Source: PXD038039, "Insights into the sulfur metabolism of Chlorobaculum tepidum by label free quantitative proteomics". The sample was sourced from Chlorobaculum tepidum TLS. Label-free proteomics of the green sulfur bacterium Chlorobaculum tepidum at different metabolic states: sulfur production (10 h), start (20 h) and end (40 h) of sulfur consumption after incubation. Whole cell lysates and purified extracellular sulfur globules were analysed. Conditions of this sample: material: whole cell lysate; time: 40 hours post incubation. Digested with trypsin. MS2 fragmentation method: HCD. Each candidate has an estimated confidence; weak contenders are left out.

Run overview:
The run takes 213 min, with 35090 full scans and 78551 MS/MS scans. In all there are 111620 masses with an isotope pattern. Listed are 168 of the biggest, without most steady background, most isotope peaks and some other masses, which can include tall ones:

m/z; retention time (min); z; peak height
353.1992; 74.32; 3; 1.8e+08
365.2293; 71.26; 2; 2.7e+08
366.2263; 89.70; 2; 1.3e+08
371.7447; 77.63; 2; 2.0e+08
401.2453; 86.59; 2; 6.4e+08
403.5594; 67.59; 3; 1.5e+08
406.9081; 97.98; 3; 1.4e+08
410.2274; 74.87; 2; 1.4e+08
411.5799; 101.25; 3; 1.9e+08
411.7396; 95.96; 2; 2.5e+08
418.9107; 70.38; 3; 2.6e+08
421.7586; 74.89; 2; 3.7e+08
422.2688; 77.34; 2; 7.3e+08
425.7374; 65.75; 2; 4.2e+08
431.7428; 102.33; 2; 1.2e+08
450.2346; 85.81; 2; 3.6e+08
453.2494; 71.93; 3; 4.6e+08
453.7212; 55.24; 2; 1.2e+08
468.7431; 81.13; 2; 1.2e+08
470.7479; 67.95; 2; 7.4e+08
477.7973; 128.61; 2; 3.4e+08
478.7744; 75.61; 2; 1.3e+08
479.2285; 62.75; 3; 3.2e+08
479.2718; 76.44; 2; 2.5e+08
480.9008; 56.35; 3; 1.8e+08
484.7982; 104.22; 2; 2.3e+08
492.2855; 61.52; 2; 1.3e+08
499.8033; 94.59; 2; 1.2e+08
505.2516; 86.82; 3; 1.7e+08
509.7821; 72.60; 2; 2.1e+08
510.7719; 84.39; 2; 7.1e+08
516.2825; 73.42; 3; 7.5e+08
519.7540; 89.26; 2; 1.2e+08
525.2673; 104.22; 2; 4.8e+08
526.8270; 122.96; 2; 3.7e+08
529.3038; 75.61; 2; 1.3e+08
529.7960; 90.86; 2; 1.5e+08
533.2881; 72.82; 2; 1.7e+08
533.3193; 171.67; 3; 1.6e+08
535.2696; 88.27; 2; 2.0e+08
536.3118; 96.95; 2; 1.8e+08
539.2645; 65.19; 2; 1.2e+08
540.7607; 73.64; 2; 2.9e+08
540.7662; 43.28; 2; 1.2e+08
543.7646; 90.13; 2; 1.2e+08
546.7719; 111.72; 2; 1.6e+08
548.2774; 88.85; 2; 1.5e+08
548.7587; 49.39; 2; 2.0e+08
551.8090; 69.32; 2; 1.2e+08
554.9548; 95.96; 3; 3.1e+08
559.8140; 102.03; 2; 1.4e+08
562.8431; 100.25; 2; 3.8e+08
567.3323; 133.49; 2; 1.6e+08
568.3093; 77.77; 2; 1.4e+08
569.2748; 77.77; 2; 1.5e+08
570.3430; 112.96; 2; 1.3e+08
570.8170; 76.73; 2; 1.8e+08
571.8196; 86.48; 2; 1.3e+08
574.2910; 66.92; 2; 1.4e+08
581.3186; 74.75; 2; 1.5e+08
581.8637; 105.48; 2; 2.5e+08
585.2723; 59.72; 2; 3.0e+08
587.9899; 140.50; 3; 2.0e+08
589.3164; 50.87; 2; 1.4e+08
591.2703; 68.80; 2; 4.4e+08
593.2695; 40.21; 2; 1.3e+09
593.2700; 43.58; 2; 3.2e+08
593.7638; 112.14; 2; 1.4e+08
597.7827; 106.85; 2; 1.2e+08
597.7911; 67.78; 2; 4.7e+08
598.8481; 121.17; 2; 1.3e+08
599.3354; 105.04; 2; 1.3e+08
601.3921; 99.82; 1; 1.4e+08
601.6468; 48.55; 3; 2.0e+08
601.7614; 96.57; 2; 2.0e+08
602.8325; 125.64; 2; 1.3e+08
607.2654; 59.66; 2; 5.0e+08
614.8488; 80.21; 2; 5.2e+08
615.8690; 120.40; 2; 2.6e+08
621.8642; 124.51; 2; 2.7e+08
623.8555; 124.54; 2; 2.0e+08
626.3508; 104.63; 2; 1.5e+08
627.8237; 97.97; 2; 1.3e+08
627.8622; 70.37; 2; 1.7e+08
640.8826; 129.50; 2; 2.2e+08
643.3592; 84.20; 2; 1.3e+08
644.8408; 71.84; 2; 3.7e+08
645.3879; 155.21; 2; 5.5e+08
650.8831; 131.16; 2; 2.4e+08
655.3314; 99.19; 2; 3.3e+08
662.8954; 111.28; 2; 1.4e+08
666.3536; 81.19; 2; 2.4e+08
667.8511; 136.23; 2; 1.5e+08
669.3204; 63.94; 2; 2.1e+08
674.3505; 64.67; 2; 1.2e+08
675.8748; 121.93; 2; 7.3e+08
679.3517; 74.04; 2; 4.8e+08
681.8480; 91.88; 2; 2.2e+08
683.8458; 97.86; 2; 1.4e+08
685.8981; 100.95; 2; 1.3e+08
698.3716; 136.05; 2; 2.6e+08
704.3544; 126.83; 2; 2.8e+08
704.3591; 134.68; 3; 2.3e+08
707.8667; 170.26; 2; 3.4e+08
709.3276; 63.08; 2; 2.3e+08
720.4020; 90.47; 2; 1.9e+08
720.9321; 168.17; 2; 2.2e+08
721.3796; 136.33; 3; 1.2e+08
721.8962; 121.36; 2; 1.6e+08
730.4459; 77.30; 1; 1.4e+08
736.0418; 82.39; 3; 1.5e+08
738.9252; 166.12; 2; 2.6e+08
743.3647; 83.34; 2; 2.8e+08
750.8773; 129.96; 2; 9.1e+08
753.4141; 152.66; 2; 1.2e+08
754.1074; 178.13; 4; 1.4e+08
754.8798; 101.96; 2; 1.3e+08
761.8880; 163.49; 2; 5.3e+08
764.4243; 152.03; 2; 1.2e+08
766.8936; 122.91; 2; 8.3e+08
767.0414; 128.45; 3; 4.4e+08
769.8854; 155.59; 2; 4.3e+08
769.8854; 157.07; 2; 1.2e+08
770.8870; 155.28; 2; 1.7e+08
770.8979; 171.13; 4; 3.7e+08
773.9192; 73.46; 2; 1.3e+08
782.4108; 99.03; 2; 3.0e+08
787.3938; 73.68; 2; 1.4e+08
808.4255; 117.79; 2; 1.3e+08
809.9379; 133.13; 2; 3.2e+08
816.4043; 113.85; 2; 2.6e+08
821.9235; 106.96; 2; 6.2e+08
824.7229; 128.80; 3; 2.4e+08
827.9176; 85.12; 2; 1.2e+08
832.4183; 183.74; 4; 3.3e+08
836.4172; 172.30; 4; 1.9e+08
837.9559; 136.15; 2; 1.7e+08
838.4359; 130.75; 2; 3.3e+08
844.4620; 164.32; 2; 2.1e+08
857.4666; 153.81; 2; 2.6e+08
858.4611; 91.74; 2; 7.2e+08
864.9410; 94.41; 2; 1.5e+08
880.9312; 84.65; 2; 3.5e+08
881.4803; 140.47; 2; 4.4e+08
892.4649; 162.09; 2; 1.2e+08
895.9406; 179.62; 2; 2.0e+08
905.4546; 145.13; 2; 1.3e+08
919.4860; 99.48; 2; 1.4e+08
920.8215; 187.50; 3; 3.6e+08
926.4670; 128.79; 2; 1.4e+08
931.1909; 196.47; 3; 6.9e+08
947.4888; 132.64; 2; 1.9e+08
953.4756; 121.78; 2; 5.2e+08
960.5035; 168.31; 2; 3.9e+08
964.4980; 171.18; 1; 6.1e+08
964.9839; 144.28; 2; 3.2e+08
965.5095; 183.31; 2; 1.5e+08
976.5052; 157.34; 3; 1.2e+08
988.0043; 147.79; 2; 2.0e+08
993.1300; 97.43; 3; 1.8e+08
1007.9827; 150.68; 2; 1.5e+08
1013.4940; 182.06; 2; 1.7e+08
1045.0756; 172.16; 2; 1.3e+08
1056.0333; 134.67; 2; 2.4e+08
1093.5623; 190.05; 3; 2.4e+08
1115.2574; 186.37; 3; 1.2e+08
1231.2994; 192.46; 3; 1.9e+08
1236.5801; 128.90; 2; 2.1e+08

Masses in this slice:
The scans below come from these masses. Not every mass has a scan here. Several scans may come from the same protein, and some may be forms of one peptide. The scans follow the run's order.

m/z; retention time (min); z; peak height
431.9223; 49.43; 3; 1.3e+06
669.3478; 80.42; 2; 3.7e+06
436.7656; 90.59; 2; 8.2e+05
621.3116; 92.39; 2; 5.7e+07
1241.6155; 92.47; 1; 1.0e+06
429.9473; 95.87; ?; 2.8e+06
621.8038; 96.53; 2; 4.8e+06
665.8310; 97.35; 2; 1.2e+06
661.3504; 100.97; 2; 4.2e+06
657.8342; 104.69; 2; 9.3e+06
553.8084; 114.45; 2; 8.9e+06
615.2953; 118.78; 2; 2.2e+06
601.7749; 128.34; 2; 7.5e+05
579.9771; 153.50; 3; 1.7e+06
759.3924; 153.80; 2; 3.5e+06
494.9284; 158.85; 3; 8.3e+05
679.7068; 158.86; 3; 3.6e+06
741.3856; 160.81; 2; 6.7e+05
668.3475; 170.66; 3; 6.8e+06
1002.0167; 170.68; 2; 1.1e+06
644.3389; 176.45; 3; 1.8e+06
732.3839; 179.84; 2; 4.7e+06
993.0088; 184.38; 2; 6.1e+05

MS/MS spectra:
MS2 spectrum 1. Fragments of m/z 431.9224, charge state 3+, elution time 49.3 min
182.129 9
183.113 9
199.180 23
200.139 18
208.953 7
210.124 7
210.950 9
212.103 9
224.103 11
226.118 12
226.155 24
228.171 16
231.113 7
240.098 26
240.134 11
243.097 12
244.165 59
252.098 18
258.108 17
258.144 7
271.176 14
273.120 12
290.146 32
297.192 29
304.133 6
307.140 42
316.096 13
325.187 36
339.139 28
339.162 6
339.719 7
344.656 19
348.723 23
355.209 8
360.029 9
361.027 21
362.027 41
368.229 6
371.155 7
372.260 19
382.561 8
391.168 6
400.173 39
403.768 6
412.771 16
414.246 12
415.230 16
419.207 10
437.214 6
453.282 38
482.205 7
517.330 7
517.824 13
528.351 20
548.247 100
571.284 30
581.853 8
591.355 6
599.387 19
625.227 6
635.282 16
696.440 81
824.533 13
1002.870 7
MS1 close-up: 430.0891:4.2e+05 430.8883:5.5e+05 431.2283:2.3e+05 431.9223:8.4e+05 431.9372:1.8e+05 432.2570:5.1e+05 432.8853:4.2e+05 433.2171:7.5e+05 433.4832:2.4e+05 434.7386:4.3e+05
Possible peptides:
- [Acetyl]-AEQVKPAGVKPK, 0.99
Fragment assignments: 244.165 (y2 +PK), 372.260 (y3 +K), 528.351 (y5 +GV), 599.387 (y6 +A), 696.440 (y7 +P), 348.723 (y7^2+), 824.533 (y8 +K), 412.771 (y8^2+), 243.097 (b2 +[Acetyl]-AE), 371.155 (b3 +Q), 226.155 (y2-H2O), 517.824 (y10-NH3^2+), 581.853 (y11-H2O^2+), 226.118 (int(PAG)), 297.192 (int(KPA)), 325.187 (int(PAGV)), 453.282 (int(QVKP))

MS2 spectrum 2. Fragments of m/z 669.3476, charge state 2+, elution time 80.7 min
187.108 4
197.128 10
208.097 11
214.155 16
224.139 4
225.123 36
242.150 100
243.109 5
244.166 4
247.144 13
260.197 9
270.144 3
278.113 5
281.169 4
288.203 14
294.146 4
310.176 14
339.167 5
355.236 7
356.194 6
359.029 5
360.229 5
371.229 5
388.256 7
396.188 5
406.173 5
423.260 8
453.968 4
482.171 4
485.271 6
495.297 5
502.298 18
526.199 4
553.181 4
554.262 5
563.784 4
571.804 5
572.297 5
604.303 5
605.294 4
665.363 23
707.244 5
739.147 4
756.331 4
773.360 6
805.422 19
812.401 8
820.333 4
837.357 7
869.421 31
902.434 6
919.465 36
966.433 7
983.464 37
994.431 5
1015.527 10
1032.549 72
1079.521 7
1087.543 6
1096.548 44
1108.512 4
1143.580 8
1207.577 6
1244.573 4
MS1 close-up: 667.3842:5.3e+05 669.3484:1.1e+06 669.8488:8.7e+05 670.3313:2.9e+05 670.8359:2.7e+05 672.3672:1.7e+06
Possible peptides:
- IQLNGM[Oxidation]YNQIK, 0.99
Fragment assignments: 260.197 (y2 +IK), 388.256 (y3 +Q), 502.298 (y4 +N), 665.363 (y5 +Y), 812.401 (y6 +M[Oxidation]), 869.421 (y7 +G), 983.464 (y8 +N), 1096.548 (y9 +L), 242.150 (b2 +IQ), 355.236 (b3 +L), 371.229 (y3-NH3), 485.271 (y4-NH3), 805.422 (y7-CH4SO), 919.465 (y8-CH4SO), 966.433 (y8-NH3), 1032.549 (y9-CH4SO), 1079.521 (y9-NH3), 1207.577 (y10-NH3), 224.139 (b2-H2O), 225.123 (b2-NH3), 214.155 (a2), 243.109 (int(NQ)), 278.113 (int(YN)), 356.194 (int(QLN)), 406.173 (int(YNQ)), 482.171 (int(NGM[Oxidation]Y))

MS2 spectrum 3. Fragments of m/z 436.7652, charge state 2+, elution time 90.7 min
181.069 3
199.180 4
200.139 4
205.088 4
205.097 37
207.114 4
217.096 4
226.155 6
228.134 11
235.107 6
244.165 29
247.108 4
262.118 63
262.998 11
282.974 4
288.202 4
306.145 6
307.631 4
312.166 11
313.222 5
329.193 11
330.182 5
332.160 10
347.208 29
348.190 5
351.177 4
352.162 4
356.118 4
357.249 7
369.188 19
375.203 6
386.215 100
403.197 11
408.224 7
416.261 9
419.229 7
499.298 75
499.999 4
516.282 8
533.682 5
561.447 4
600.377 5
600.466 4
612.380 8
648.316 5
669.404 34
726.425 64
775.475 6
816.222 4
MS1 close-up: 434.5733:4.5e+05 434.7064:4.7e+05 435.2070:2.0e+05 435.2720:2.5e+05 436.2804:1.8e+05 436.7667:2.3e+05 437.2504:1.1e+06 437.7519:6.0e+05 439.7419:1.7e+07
Possible peptides:
- PAYAILPK, 0.98
Fragment assignments: 244.165 (y2 +PK), 357.249 (y3 +L), 775.475 (y7), 332.160 (b3 +PAY), 403.197 (b4 +A), 516.282 (b5 +I), 726.425 (b7 +LP), 226.155 (y2-H2O), 375.203 (a4)

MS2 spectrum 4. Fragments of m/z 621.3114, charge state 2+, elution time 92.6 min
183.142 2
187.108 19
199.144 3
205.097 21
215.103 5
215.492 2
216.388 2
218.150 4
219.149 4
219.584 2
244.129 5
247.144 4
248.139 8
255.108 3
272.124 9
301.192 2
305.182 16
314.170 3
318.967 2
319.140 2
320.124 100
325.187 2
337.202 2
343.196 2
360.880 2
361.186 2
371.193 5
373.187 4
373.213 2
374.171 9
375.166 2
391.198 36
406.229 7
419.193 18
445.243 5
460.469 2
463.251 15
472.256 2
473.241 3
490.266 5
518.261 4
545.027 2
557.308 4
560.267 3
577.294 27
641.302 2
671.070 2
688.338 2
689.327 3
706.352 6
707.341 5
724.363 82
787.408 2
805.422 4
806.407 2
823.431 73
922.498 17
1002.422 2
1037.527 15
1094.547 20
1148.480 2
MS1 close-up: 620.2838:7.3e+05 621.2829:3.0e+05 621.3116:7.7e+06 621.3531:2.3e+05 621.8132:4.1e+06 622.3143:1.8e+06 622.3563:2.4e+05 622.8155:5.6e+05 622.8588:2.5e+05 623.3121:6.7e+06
Possible peptides:
- FGDVVFNGTSAK, 0.99
Fragment assignments: 218.150 (y2 +AK), 305.182 (y3 +S), 406.229 (y4 +T), 463.251 (y5 +G), 577.294 (y6 +N), 724.363 (y7 +F), 823.431 (y8 +V), 922.498 (y9 +V), 1037.527 (y10 +D), 1094.547 (y11 +G), 205.097 (b2 +FG), 320.124 (b3 +D), 419.193 (b4 +V), 518.261 (b5 +V), 445.243 (y5-H2O), 560.267 (y6-NH3), 706.352 (y7-H2O), 707.341 (y7-NH3), 805.422 (y8-H2O), 806.407 (y8-NH3), 391.198 (a4), 490.266 (a5), 187.108 (int(DV-CO)), 199.144 (int(VV)), 215.103 (int(DV)), 219.149 (int(VF-CO)), 247.144 (int(VF)), 272.124 (int(GDV)), 314.170 (int(DVV)), 319.140 (int(FNG)), 361.186 (int(VFN)), 371.193 (int(GDVV))

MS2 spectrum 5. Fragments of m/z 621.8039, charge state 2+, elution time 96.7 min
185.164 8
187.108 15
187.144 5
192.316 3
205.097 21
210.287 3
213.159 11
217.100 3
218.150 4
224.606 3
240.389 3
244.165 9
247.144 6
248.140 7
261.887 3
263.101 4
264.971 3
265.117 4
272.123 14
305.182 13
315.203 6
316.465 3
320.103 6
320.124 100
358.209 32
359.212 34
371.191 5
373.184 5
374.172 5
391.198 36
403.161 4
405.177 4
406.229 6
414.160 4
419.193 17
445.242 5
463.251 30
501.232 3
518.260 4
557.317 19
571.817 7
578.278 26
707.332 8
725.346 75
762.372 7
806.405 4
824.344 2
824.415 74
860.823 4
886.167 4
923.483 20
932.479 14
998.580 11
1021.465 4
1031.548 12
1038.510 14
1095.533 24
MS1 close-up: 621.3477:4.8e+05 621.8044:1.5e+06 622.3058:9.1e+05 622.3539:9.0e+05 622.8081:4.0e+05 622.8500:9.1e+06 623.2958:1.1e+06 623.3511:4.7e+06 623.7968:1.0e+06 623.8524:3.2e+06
Relative to scan 4, the neutral mass is about 0.98 Da heavier. Recurring here: that scan's b2, b3, b4, b5, y2, y3, y4 and y5. Shifted by that mass: that scan's y6 to 578.278, y7 to 725.346, y8 to 824.415, y9 to 923.483, y10 to 1038.510.
Possible peptides:
- FGDVVFN[Deamidated]GTSAK, 0.99
Fragment assignments: 218.150 (y2 +AK), 305.182 (y3 +S), 406.229 (y4 +T), 463.251 (y5 +G), 578.278 (y6 +N[Deamidated]), 725.346 (y7 +F), 824.415 (y8 +V), 923.483 (y9 +V), 1038.510 (y10 +D), 1095.533 (y11 +G), 205.097 (b2 +FG), 320.124 (b3 +D), 419.193 (b4 +V), 518.260 (b5 +V), 445.242 (y5-H2O), 707.332 (y7-H2O), 806.405 (y8-H2O), 391.198 (a4), 247.144 (int(VF)), 263.101 (int(FN[Deamidated])), 272.123 (int(GDV)), 371.191 (int(GDVV))

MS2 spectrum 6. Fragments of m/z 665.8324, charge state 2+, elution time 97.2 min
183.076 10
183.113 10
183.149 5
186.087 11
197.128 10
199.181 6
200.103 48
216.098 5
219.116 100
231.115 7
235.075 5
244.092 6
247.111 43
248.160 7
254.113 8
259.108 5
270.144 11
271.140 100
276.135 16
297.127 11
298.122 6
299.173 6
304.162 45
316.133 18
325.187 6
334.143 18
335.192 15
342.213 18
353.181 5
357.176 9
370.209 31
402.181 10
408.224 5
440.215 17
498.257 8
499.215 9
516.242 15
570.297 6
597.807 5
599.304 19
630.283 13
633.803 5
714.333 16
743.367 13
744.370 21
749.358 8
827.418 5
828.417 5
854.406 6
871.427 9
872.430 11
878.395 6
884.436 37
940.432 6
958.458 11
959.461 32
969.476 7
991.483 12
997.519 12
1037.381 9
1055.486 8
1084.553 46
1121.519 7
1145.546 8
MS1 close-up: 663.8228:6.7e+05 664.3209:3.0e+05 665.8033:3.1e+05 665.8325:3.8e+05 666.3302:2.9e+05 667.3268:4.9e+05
Possible peptides:
- M[Oxidation]VSLGIDTYSTK, 0.99
Fragment assignments: 248.160 (y2 +TK), 335.192 (y3 +S), 498.257 (y4 +Y), 599.304 (y5 +T), 714.333 (y6 +D), 827.418 (y7 +I), 884.436 (y8 +G), 997.519 (y9 +L), 1084.553 (y10 +S), 247.111 (b2 +M[Oxidation]V), 334.143 (b3 +S), 183.113 (b2-CH4SO), 270.144 (b3-CH4SO), 316.133 (b3-H2O), 219.116 (a2)

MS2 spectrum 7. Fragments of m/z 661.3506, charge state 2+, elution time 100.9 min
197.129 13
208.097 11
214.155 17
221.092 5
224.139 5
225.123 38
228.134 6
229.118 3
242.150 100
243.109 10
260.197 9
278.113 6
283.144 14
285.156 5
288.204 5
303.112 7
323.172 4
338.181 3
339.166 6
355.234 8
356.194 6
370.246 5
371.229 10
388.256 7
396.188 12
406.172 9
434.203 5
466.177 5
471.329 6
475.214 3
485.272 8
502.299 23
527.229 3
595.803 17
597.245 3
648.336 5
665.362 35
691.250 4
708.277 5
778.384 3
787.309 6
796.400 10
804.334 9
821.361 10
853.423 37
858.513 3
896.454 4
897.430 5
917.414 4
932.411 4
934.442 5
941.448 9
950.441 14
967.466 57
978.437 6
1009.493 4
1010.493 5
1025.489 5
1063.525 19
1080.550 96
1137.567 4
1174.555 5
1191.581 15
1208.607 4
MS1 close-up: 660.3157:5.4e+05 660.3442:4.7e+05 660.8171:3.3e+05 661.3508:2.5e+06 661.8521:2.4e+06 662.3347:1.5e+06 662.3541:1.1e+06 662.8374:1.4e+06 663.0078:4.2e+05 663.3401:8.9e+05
Relative to scan 2, this peptide measures about 15.99 Da lighter. The peaks in common include that scan's b2, b3, y2, y3, y4 and y5. Shifted by that mass: that scan's y6 to 796.400, y7 to 853.423, y8 to 967.466, y9 to 1080.550.
Possible peptides:
- IQLNGMYNQIK, 0.99
Fragment assignments: 260.197 (y2 +IK), 388.256 (y3 +Q), 502.299 (y4 +N), 665.362 (y5 +Y), 796.400 (y6 +M), 853.423 (y7 +G), 967.466 (y8 +N), 1080.550 (y9 +L), 1208.607 (y10 +Q), 242.150 (b2 +IQ), 355.234 (b3 +L), 934.442 (b8), 370.246 (y3-H2O), 371.229 (y3-NH3), 485.272 (y4-NH3), 648.336 (y5-NH3), 950.441 (y8-NH3), 1063.525 (y9-NH3), 1191.581 (y10-NH3), 224.139 (b2-H2O), 225.123 (b2-NH3), 917.414 (b8-NH3), 214.155 (a2), 228.134 (int(LN)), 243.109 (int(NQ)), 278.113 (int(YN)), 285.156 (int(LNG)), 303.112 (int(NGM)), 356.194 (int(QLN)), 406.172 (int(YNQ)), 466.177 (int(NGMY))

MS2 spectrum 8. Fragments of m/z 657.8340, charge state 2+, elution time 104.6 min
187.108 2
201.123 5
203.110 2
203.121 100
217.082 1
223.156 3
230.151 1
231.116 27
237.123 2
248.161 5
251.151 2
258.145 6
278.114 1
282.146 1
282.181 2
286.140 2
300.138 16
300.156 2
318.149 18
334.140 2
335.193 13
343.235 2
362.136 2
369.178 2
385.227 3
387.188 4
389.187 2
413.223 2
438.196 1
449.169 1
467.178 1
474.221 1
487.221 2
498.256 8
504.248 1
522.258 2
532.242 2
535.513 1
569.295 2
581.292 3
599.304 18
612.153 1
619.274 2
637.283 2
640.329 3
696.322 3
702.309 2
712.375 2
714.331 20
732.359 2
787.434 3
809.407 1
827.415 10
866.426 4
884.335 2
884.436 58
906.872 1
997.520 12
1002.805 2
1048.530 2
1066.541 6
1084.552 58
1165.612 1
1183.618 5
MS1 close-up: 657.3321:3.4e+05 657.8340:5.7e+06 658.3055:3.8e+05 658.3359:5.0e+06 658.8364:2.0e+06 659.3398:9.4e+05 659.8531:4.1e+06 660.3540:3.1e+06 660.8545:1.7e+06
Compared with scan 6, the neutral mass is about 16.00 Da lighter. The peaks in common include that scan's y3, y4, y5, y6, y7, y8, y9 and y10. Moved by the same mass: scan 6's b2 to 231.116, b3 to 318.149.
Possible peptides:
- MVSLGIDTYSTK, 0.99
Fragment assignments: 248.161 (y2 +TK), 335.193 (y3 +S), 498.256 (y4 +Y), 599.304 (y5 +T), 714.331 (y6 +D), 827.415 (y7 +I), 884.436 (y8 +G), 997.520 (y9 +L), 1084.552 (y10 +S), 1183.618 (y11 +V), 231.116 (b2 +MV), 318.149 (b3 +S), 230.151 (y2-H2O), 581.292 (y5-H2O), 696.322 (y6-H2O), 809.407 (y7-H2O), 866.426 (y8-H2O), 1066.541 (y10-H2O), 1165.612 (y11-H2O), 300.138 (b3-H2O), 413.223 (b4-H2O), 203.121 (a2), 187.108 (int(VS)), 201.123 (int(SL)), 217.082 (int(DT)), 258.145 (int(SLG)), 286.140 (int(GID)), 387.188 (int(GIDT)), 467.178 (int(DTYS))

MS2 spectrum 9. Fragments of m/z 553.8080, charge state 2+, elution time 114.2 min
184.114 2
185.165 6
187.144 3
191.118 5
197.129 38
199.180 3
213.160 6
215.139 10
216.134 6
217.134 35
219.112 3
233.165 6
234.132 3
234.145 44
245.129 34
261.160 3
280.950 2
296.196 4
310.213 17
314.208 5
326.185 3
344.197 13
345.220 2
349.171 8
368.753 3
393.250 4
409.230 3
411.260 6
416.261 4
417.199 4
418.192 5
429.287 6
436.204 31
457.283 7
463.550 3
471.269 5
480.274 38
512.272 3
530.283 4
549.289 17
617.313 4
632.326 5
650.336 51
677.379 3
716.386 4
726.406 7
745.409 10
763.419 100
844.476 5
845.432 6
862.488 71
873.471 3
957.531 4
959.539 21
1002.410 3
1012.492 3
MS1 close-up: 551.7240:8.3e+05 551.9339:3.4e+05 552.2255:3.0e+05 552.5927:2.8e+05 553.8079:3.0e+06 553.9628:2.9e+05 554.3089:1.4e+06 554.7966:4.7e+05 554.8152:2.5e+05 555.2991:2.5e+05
Possible peptides:
- FPVLTISDSK, 0.99
Fragment assignments: 234.145 (y2 +SK), 349.171 (y3 +D), 436.204 (y4 +S), 549.289 (y5 +I), 650.336 (y6 +T), 763.419 (y7 +L), 862.488 (y8 +V), 959.539 (y9 +P), 480.274 (y9^2+), 245.129 (b2 +FP), 344.197 (b3 +V), 457.283 (b4 +L), 873.471 (b8), 216.134 (y2-H2O), 418.192 (y4-H2O), 632.326 (y6-H2O), 745.409 (y7-H2O), 844.476 (y8-H2O), 471.269 (y9-H2O^2+), 326.185 (b3-H2O), 217.134 (a2), 429.287 (a4), 185.165 (int(VL-CO)), 187.144 (int(LT-CO)), 197.129 (int(PV)), 213.160 (int(VL)), 215.139 (int(LT)), 296.196 (int(VLT-H2O)), 310.213 (int(PVL)), 314.208 (int(VLT)), 411.260 (int(PVLT)), 417.199 (int(TISD))

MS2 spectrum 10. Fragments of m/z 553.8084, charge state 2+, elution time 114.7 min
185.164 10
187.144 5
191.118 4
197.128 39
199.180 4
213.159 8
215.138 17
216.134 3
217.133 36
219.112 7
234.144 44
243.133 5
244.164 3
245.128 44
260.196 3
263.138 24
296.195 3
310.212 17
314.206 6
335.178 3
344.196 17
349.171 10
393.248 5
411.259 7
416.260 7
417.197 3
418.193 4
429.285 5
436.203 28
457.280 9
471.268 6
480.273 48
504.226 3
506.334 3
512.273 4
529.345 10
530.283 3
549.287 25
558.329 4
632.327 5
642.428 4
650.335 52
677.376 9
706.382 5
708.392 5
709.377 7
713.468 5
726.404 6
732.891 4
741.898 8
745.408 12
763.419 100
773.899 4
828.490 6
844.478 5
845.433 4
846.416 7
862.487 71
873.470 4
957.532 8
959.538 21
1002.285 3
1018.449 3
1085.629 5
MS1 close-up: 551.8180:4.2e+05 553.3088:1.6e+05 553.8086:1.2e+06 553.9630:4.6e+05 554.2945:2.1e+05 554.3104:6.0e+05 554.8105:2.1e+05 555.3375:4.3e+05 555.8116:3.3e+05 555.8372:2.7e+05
The same precursor as scan 9. The peaks in common include that scan's y3, y4, y5, y6, y7, y8, y9 and y9^2+.
Possible peptides:
- FPVLTISDSK, 0.99
Fragment assignments: 234.144 (y2 +SK), 349.171 (y3 +D), 436.203 (y4 +S), 549.287 (y5 +I), 650.335 (y6 +T), 763.419 (y7 +L), 862.487 (y8 +V), 959.538 (y9 +P), 480.273 (y9^2+), 245.128 (b2 +FP), 344.196 (b3 +V), 457.280 (b4 +L), 558.329 (b5 +T), 873.470 (b8 +ISD), 216.134 (y2-H2O), 418.193 (y4-H2O), 632.327 (y6-H2O), 745.408 (y7-H2O), 844.478 (y8-H2O), 471.268 (y9-H2O^2+), 217.133 (a2), 429.285 (a4), 185.164 (int(VL-CO)), 187.144 (int(LT-CO)), 197.128 (int(PV)), 213.159 (int(VL)), 215.138 (int(LT)), 296.195 (int(VLT-H2O)), 310.212 (int(PVL)), 314.206 (int(VLT)), 411.259 (int(PVLT)), 417.197 (int(TISD))

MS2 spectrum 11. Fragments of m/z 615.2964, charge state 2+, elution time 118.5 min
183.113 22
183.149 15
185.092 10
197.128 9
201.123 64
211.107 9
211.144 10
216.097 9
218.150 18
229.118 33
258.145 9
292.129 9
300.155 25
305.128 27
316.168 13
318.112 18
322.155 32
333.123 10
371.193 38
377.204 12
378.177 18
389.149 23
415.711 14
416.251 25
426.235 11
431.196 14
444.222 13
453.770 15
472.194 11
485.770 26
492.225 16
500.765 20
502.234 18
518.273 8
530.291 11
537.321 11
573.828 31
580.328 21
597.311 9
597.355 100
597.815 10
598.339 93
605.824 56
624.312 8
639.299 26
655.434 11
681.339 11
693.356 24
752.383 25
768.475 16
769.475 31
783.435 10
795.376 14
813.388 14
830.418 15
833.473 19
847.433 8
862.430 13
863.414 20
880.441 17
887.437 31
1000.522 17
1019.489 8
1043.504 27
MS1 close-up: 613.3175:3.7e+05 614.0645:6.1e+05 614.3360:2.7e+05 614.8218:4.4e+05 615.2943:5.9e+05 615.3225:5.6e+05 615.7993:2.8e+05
Possible peptides:
- WYQIFDTEK, 0.90
Fragment assignments: 377.204 (y3 +TEK), 492.225 (y4 +D), 639.299 (y5 +F), 752.383 (y6 +I), 880.441 (y7 +Q), 1043.504 (y8 +Y), 258.145 (y2-H2O), 862.430 (y7-H2O), 863.414 (y7-NH3), 322.155 (a2)

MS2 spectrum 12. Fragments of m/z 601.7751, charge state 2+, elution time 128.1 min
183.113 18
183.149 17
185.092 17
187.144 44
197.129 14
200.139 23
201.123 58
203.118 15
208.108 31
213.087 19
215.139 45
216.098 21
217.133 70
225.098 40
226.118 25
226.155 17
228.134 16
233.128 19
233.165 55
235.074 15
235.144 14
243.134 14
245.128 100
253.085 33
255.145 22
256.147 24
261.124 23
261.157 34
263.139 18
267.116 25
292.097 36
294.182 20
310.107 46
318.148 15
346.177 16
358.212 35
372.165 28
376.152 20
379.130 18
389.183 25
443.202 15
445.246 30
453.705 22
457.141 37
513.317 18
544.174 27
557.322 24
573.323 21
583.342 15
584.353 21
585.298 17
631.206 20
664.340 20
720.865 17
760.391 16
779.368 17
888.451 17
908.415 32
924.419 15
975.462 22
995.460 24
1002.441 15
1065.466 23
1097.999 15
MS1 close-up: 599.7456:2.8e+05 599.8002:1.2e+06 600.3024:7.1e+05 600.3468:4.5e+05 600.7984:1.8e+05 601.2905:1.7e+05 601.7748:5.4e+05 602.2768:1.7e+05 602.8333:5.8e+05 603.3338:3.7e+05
Possible peptides: unidentified

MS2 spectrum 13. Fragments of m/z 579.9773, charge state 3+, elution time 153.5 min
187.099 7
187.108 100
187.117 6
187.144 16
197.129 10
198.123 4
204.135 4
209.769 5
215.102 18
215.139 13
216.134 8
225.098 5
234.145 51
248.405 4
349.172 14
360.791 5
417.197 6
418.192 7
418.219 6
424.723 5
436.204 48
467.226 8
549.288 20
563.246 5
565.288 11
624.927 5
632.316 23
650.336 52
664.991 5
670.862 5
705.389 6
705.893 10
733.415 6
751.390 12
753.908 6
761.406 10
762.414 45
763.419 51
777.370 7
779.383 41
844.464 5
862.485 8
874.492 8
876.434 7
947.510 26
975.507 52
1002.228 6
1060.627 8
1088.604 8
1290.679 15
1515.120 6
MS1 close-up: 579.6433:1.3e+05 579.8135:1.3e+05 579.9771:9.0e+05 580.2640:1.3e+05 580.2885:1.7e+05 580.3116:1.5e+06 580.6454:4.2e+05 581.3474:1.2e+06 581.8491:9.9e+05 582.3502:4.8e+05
Against scan 10, the neutral mass is about 631.31 Da heavier. Recurring here: that scan's y2, y3, y4, y5, y6, y7 and y8. Moved by the same mass: scan 10's b2 to 876.434 (b7 here), b3 to 975.507 (b8 here).
Possible peptides:
- DVNFRFPVLTISDSK, 0.99
Fragment assignments: 234.145 (y2 +SK), 349.172 (y3 +D), 436.204 (y4 +S), 549.288 (y5 +I), 650.336 (y6 +T), 763.419 (y7 +L), 862.485 (y8 +V), 705.389 (y12^2+), 762.414 (y13^2+ +N), 215.102 (b2 +DV), 632.316 (b5 +NFR), 779.383 (b6 +F), 876.434 (b7 +P), 975.507 (b8 +V), 216.134 (y2-H2O), 418.192 (y4-H2O), 753.908 (y13-NH3^2+), 187.108 (a2), 751.390 (a6), 947.510 (a8), 187.144 (int(LT-CO)), 197.129 (int(PV)), 215.139 (int(LT)), 417.197 (int(TISD)), 418.219 (int(NFR)), 565.288 (int(NFRF)), 705.893 (y12^2+ 13C)

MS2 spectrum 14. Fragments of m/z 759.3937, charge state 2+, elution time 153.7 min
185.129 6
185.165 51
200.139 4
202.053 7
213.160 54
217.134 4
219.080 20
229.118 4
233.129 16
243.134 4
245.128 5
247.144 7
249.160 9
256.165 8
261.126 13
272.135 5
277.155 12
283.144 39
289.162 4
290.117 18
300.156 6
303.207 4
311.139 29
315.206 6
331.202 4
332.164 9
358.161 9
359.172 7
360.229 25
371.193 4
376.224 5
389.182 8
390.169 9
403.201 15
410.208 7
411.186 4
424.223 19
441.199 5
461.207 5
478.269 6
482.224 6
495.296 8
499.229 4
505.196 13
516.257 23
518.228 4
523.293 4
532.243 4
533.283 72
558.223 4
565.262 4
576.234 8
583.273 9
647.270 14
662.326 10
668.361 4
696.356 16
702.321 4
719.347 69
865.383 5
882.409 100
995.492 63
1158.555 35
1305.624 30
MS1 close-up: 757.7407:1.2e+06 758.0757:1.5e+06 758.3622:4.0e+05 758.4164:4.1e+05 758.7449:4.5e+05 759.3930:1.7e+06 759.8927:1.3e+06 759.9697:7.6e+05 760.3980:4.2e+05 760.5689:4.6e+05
Possible peptides:
- LVFYLYGEPFNR, 0.99
Fragment assignments: 289.162 (y2 +NR), 533.283 (y4 +PF), 662.326 (y5 +E), 719.347 (y6 +G), 882.409 (y7 +Y), 995.492 (y8 +L), 1158.555 (y9 +Y), 1305.624 (y10 +F), 213.160 (b2 +LV), 360.229 (b3 +F), 523.293 (b4 +Y), 272.135 (y2-NH3), 516.257 (y4-NH3), 702.321 (y6-NH3), 865.383 (y7-NH3), 185.165 (a2), 495.296 (a4), 217.134 (int(PF-CO)), 245.128 (int(PF)), 247.144 (int(VF)), 249.160 (int(YL-CO)), 277.155 (int(YL)), 283.144 (int(FY-CO)), 311.139 (int(FY)), 359.172 (int(PFN)), 410.208 (int(VFY)), 424.223 (int(FYL))

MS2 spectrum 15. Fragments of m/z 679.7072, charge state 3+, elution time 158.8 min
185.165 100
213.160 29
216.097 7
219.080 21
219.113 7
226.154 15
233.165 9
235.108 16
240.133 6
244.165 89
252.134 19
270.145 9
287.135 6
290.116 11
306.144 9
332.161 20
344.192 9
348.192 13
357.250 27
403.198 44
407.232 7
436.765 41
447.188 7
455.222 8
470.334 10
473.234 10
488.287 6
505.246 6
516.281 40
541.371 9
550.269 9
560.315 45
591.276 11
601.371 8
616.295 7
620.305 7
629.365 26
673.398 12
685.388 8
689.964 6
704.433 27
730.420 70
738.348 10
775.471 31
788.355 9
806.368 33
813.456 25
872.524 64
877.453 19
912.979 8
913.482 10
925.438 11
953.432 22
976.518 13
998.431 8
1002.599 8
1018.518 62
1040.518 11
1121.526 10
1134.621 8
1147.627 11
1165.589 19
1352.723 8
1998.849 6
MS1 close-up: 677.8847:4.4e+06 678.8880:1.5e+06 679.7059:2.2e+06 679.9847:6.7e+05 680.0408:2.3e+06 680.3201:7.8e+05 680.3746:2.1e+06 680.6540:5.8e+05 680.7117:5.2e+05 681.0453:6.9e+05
Compared with scan 3, the neutral mass is about 1164.58 Da heavier. Shared peaks include scan 3's y2, y3 and y7.
Possible peptides:
- VISGAKEFADFPAYAILPK, 0.99
Fragment assignments: 244.165 (y2 +PK), 357.250 (y3 +L), 470.334 (y4 +I), 541.371 (y5 +A), 704.433 (y6 +Y), 775.471 (y7 +A), 872.524 (y8 +P), 436.765 (y8^2+), 1134.621 (y10 +DF), 1352.723 (y12 +FA), 912.979 (y17^2+), 213.160 (b2 +VI), 685.388 (b7), 1018.518 (b10 +FAD), 1165.589 (b11 +F), 226.154 (y2-H2O), 185.165 (a2), 216.097 (int(SGA)), 219.113 (int(FA)), 235.108 (int(AY)), 306.144 (int(AYA)), 332.161 (int(PAY)), 344.192 (int(SGAK)), 348.192 (int(YAI)), 403.198 (int(PAYA)), 516.281 (int(PAYAI)), 629.365 (int(PAYAIL)), 913.482 (y17^2+ 13C)
Probably mixed in: AM[Oxidation]AFLADDFYM[Oxidation]GLSQAVR/3 at m/z 679.98, with 219.080 (b2), 290.116 (b3), 550.269 (b5), 560.315 (y5), 673.398 (y6), 730.420 (y7), 877.453 (y8), 998.431 (b9), 1040.518 (y9)

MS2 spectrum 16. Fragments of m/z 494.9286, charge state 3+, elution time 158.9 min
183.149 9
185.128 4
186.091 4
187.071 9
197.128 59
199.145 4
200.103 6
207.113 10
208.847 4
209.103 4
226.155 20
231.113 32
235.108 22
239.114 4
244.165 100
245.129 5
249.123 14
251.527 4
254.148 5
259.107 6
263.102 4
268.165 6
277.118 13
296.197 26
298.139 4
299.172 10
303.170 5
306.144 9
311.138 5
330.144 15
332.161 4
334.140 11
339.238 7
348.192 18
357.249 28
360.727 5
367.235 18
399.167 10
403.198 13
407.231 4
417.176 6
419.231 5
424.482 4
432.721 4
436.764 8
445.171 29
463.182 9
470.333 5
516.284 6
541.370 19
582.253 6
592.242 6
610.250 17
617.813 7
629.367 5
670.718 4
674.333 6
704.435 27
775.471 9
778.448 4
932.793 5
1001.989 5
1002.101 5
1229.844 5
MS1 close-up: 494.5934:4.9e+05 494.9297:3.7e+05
Possible peptides:
- EFADFPAYAILPK at M+1, 0.99
Fragment assignments: 244.165 (y2 +PK), 357.249 (y3 +L), 470.333 (y4 +I), 541.370 (y5 +A), 704.435 (y6 +Y), 775.471 (y7 +A), 436.764 (y8^2+ +P), 277.118 (b2 +EF), 463.182 (b4 +AD), 610.250 (b5 +F), 226.155 (y2-H2O), 339.238 (y3-H2O), 259.107 (b2-H2O), 330.144 (b3-H2O), 445.171 (b4-H2O), 592.242 (b5-H2O), 249.123 (a2), 582.253 (a5), 185.128 (int(AI)), 187.071 (int(AD)), 207.113 (int(AY-CO)), 235.108 (int(AY)), 245.129 (int(FP)), 263.102 (int(DF)), 306.144 (int(AYA)), 332.161 (int(PAY)), 334.140 (int(FAD)), 348.192 (int(YAI)), 403.198 (int(PAYA)), 419.231 (int(AYAI)), 516.284 (int(PAYAI)), 629.367 (int(PAYAIL))

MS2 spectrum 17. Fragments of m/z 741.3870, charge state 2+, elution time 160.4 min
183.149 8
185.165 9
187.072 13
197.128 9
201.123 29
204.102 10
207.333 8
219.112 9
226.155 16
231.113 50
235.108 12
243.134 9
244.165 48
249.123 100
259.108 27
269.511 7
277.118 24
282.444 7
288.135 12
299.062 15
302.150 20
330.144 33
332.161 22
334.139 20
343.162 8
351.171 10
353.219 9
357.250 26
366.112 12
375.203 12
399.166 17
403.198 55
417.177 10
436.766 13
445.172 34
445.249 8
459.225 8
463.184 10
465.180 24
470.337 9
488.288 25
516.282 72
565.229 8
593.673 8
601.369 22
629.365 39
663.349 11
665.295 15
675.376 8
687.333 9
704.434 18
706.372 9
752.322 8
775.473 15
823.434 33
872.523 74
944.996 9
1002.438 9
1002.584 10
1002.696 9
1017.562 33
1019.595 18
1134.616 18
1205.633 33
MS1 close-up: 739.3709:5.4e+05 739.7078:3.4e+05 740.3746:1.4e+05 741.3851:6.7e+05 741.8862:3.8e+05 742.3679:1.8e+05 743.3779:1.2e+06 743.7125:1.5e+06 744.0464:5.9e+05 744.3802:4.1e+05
Relative to scan 15, the neutral mass is about 555.34 Da lighter. Shared peaks include scan 15's y2, y3, y4, y6, y7, y8, y8^2+ and y10. Moved by the same mass: scan 15's b10 to 463.184 (b4 here).
Possible peptides:
- EFADFPAYAILPK, 0.99
Fragment assignments: 244.165 (y2 +PK), 357.250 (y3 +L), 470.337 (y4 +I), 704.434 (y6 +YA), 775.473 (y7 +A), 872.523 (y8 +P), 436.766 (y8^2+), 1019.595 (y9 +F), 1134.616 (y10 +D), 277.118 (b2 +EF), 463.184 (b4 +AD), 226.155 (y2-H2O), 259.108 (b2-H2O), 330.144 (b3-H2O), 445.172 (b4-H2O), 249.123 (a2), 332.161 (int(PAY)), 334.139 (int(FAD)), 403.198 (int(PAYA)), 516.282 (int(PAYAI)), 629.365 (int(PAYAIL))

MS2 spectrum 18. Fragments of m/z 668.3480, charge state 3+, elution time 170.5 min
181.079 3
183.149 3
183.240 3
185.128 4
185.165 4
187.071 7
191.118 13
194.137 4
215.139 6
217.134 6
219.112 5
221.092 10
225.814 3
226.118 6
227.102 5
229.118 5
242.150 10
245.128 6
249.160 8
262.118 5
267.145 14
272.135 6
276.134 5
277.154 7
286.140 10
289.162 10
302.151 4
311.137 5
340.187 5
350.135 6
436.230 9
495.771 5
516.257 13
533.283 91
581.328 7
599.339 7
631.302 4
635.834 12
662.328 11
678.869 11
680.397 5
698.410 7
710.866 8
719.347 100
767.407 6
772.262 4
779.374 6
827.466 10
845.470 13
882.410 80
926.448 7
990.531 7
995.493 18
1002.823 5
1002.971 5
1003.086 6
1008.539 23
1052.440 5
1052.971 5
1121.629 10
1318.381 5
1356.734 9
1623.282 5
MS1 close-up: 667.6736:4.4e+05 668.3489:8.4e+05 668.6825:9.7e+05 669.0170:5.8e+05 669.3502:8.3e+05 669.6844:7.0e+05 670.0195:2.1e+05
Compared with scan 14, this peptide measures about 485.25 Da heavier. Shared peaks include that scan's y2, y4, y5, y6, y7 and y8. Shifted by that mass: scan 14's b2 to 698.410 (b6 here), b3 to 845.470 (b7 here), b4 to 1008.539 (b8 here).
Possible peptides:
- ELDKLVFYLYGEPFNR, 0.99
Fragment assignments: 289.162 (y2 +NR), 436.230 (y3 +F), 533.283 (y4 +P), 267.145 (y4^2+), 662.328 (y5 +E), 719.347 (y6 +G), 882.410 (y7 +Y), 995.493 (y8 +L), 599.339 (b5), 698.410 (b6 +V), 845.470 (b7 +F), 1008.539 (b8 +Y), 1121.629 (b9 +L), 272.135 (y2-NH3), 516.257 (y4-NH3), 581.328 (b5-H2O), 680.397 (b6-H2O), 827.466 (b7-H2O), 990.531 (b8-H2O), 495.771 (b8-H2O^2+), 215.139 (a2), 187.071 (int(GE)), 217.134 (int(PF-CO)), 221.092 (int(YG)), 227.102 (int(EP)), 229.118 (int(LD)), 245.128 (int(PF)), 249.160 (int(YL-CO)), 262.118 (int(FN)), 277.154 (int(YL)), 311.137 (int(FY)), 350.135 (int(YGE))

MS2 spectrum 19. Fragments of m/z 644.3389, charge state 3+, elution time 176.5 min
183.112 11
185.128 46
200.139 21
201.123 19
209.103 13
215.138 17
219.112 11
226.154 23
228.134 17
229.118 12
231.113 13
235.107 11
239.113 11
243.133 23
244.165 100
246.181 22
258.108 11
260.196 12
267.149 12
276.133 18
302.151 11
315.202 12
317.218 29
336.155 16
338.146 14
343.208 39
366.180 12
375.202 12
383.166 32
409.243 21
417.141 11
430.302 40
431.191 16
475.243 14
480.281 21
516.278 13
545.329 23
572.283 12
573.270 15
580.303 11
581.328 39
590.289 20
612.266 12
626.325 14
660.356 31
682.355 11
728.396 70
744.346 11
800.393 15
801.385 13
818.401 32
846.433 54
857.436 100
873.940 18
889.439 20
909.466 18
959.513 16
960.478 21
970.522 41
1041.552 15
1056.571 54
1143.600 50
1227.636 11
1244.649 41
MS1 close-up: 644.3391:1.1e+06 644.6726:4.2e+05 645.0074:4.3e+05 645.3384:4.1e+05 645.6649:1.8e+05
Possible peptides:
- IAFFAHTSPLWDDLGLK, 0.99
Fragment assignments: 260.196 (y2 +LK), 317.218 (y3 +G), 430.302 (y4 +L), 545.329 (y5 +D), 660.356 (y6 +D), 846.433 (y7 +W), 959.513 (y8 +L), 1056.571 (y9 +P), 1143.600 (y10 +S), 1244.649 (y11 +T), 873.940 (y15^2+), 909.466 (y16^2+ +A), 185.128 (b2 +IA), 682.355 (y12-H2O^2+), 857.436 (b8-H2O), 366.180 (int(AFF)), 417.141 (int(WDD))
Probably mixed in: QVFQSLDAALEFTAYVK/3 at m/z 644.00, with 228.134 (b2), 246.181 (y2), 375.202 (b3), 409.243 (y3), 480.281 (y4), 581.328 (y5), 590.289 (b5), 728.396 (y6), 818.401 (b7), 889.439 (b8), 960.478 (b9), 970.522 (y8), 1041.552 (y9)

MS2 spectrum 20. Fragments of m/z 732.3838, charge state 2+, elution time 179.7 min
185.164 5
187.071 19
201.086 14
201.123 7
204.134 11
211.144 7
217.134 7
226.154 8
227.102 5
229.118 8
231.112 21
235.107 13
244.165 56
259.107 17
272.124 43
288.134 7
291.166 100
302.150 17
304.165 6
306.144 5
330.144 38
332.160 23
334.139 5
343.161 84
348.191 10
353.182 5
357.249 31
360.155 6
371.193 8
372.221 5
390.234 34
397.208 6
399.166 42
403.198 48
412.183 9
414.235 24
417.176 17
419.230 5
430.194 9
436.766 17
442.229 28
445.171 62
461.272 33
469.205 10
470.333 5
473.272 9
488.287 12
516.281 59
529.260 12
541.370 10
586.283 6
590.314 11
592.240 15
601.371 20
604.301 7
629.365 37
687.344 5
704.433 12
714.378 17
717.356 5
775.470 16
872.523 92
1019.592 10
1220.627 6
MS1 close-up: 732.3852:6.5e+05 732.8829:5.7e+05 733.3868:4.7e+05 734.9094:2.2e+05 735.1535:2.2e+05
Compared with scan 17, this peptide measures about 18.01 Da lighter. The peaks in common include scan 17's y2, y3, y4, y6, y7, y8, y8^2+ and y9. Moved by the same mass: that scan's b2 to 259.107, b4 to 445.171.
Possible peptides:
- [Glu->pyro-Glu]-EFADFPAYAILPK, 0.75
Fragment assignments: 244.165 (y2 +PK), 357.249 (y3 +L), 470.333 (y4 +I), 541.370 (y5 +A), 704.433 (y6 +Y), 775.470 (y7 +A), 872.523 (y8 +P), 436.766 (y8^2+), 1019.592 (y9 +F), 259.107 (b2 +[Glu->pyro-Glu]-EF), 330.144 (b3 +A), 445.171 (b4 +D), 592.240 (b5 +F), 226.154 (y2-H2O), 231.112 (a2), 302.150 (a3), 417.176 (a4), 306.144 (int(AYA)), 332.160 (int(PAY)), 334.139 (int(FAD)), 348.191 (int(YAI)), 360.155 (int(DFP)), 403.198 (int(PAYA)), 419.230 (int(AYAI)), 461.272 (int(YAIL)), 516.281 (int(PAYAI)), 629.365 (int(PAYAIL))

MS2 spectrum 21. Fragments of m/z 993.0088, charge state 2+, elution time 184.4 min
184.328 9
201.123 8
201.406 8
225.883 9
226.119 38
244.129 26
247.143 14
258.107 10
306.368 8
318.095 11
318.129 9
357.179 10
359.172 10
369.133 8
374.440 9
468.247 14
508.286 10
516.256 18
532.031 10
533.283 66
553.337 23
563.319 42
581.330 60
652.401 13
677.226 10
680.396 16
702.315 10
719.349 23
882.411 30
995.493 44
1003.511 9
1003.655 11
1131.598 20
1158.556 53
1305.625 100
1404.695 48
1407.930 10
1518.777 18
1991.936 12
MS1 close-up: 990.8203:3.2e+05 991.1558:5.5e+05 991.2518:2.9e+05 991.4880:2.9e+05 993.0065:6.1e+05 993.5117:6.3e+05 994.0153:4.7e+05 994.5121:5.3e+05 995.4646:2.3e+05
Compared with scan 18, this peptide measures about 18.02 Da lighter. The peaks in common include that scan's y4, y6, y7 and y8. Moved by the same mass: scan 18's b5 to 581.330, b6 to 680.396.
Possible peptides:
- [Glu->pyro-Glu]-ELDKLVFYLYGEPFNR, 0.60
Fragment assignments: 533.283 (y4), 719.349 (y6 +GE), 882.411 (y7 +Y), 995.493 (y8 +L), 1158.556 (y9 +Y), 1305.625 (y10 +F), 1404.695 (y11 +V), 468.247 (b4), 581.330 (b5 +L), 680.396 (b6 +V), 516.256 (y4-NH3), 702.315 (y6-NH3), 563.319 (b5-H2O), 553.337 (a5), 652.401 (a6), 244.129 (int(DK)), 247.143 (int(VF)), 359.172 (int(PFN))

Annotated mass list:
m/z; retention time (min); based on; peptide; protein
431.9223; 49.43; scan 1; [Acetyl]-AEQVKPAGVKPK; Photosystem P840 reaction center, large subunit (Q8KAY0)
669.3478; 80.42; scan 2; IQLNGM[Oxidation]YNQIK; Photosystem P840 reaction center, large subunit (Q8KAY0)
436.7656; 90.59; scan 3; PAYAILPK; Photosystem P840 reaction center, large subunit (Q8KAY0)
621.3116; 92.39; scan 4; FGDVVFNGTSAK; Photosystem P840 reaction center, large subunit (Q8KAY0)
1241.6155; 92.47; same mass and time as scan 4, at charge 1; FGDVVFNGTSAK; Photosystem P840 reaction center, large subunit (Q8KAY0)
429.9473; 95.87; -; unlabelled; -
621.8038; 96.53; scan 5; FGDVVFN[Deamidated]GTSAK; Photosystem P840 reaction center, large subunit (Q8KAY0)
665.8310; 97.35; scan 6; M[Oxidation]VSLGIDTYSTK; Photosystem P840 reaction center, large subunit (Q8KAY0)
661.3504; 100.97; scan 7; IQLNGMYNQIK; Photosystem P840 reaction center, large subunit (Q8KAY0)
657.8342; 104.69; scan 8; MVSLGIDTYSTK; Photosystem P840 reaction center, large subunit (Q8KAY0)
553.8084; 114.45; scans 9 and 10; FPVLTISDSK; Photosystem P840 reaction center, large subunit (Q8KAY0)
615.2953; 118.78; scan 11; WYQIFDTEK; Photosystem P840 reaction center, large subunit (Q8KAY0)
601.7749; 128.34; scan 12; unlabelled; -
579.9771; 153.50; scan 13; DVNFRFPVLTISDSK; Photosystem P840 reaction center, large subunit (Q8KAY0)
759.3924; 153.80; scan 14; LVFYLYGEPFNR; Photosystem P840 reaction center, large subunit (Q8KAY0)
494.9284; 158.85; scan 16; EFADFPAYAILPK at M+1; Photosystem P840 reaction center, large subunit (Q8KAY0)
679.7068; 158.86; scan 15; VISGAKEFADFPAYAILPK; Photosystem P840 reaction center, large subunit (Q8KAY0)
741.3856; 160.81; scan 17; EFADFPAYAILPK; Photosystem P840 reaction center, large subunit (Q8KAY0)
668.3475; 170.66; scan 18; ELDKLVFYLYGEPFNR; Photosystem P840 reaction center, large subunit (Q8KAY0)
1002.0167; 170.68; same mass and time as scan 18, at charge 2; ELDKLVFYLYGEPFNR; Photosystem P840 reaction center, large subunit (Q8KAY0)
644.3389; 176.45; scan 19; IAFFAHTSPLWDDLGLK; Photosystem P840 reaction center, large subunit (Q8KAY0)
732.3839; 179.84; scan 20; [Glu->pyro-Glu]-EFADFPAYAILPK (uncertain); Photosystem P840 reaction center, large subunit (Q8KAY0), if the peptide is right
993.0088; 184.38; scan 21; [Glu->pyro-Glu]-ELDKLVFYLYGEPFNR (uncertain); Photosystem P840 reaction center, large subunit (Q8KAY0), if the peptide is right

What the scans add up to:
- Scans 1, 2, 3, 4, 5, 6, 7, 8, 9, 10, 11, 13, 14, 15, 16, 17, 18 and 19: 13 peptides of Photosystem P840 reaction center, large subunit (CT2020, Q8KAY0). These scans cover residues 2-13, 61-69, 121-132, 189-200, 312-327, 339-357, 398-408, 503-519 and 660-674 of its 731 residues. Scans 20 and 21 may belong here too.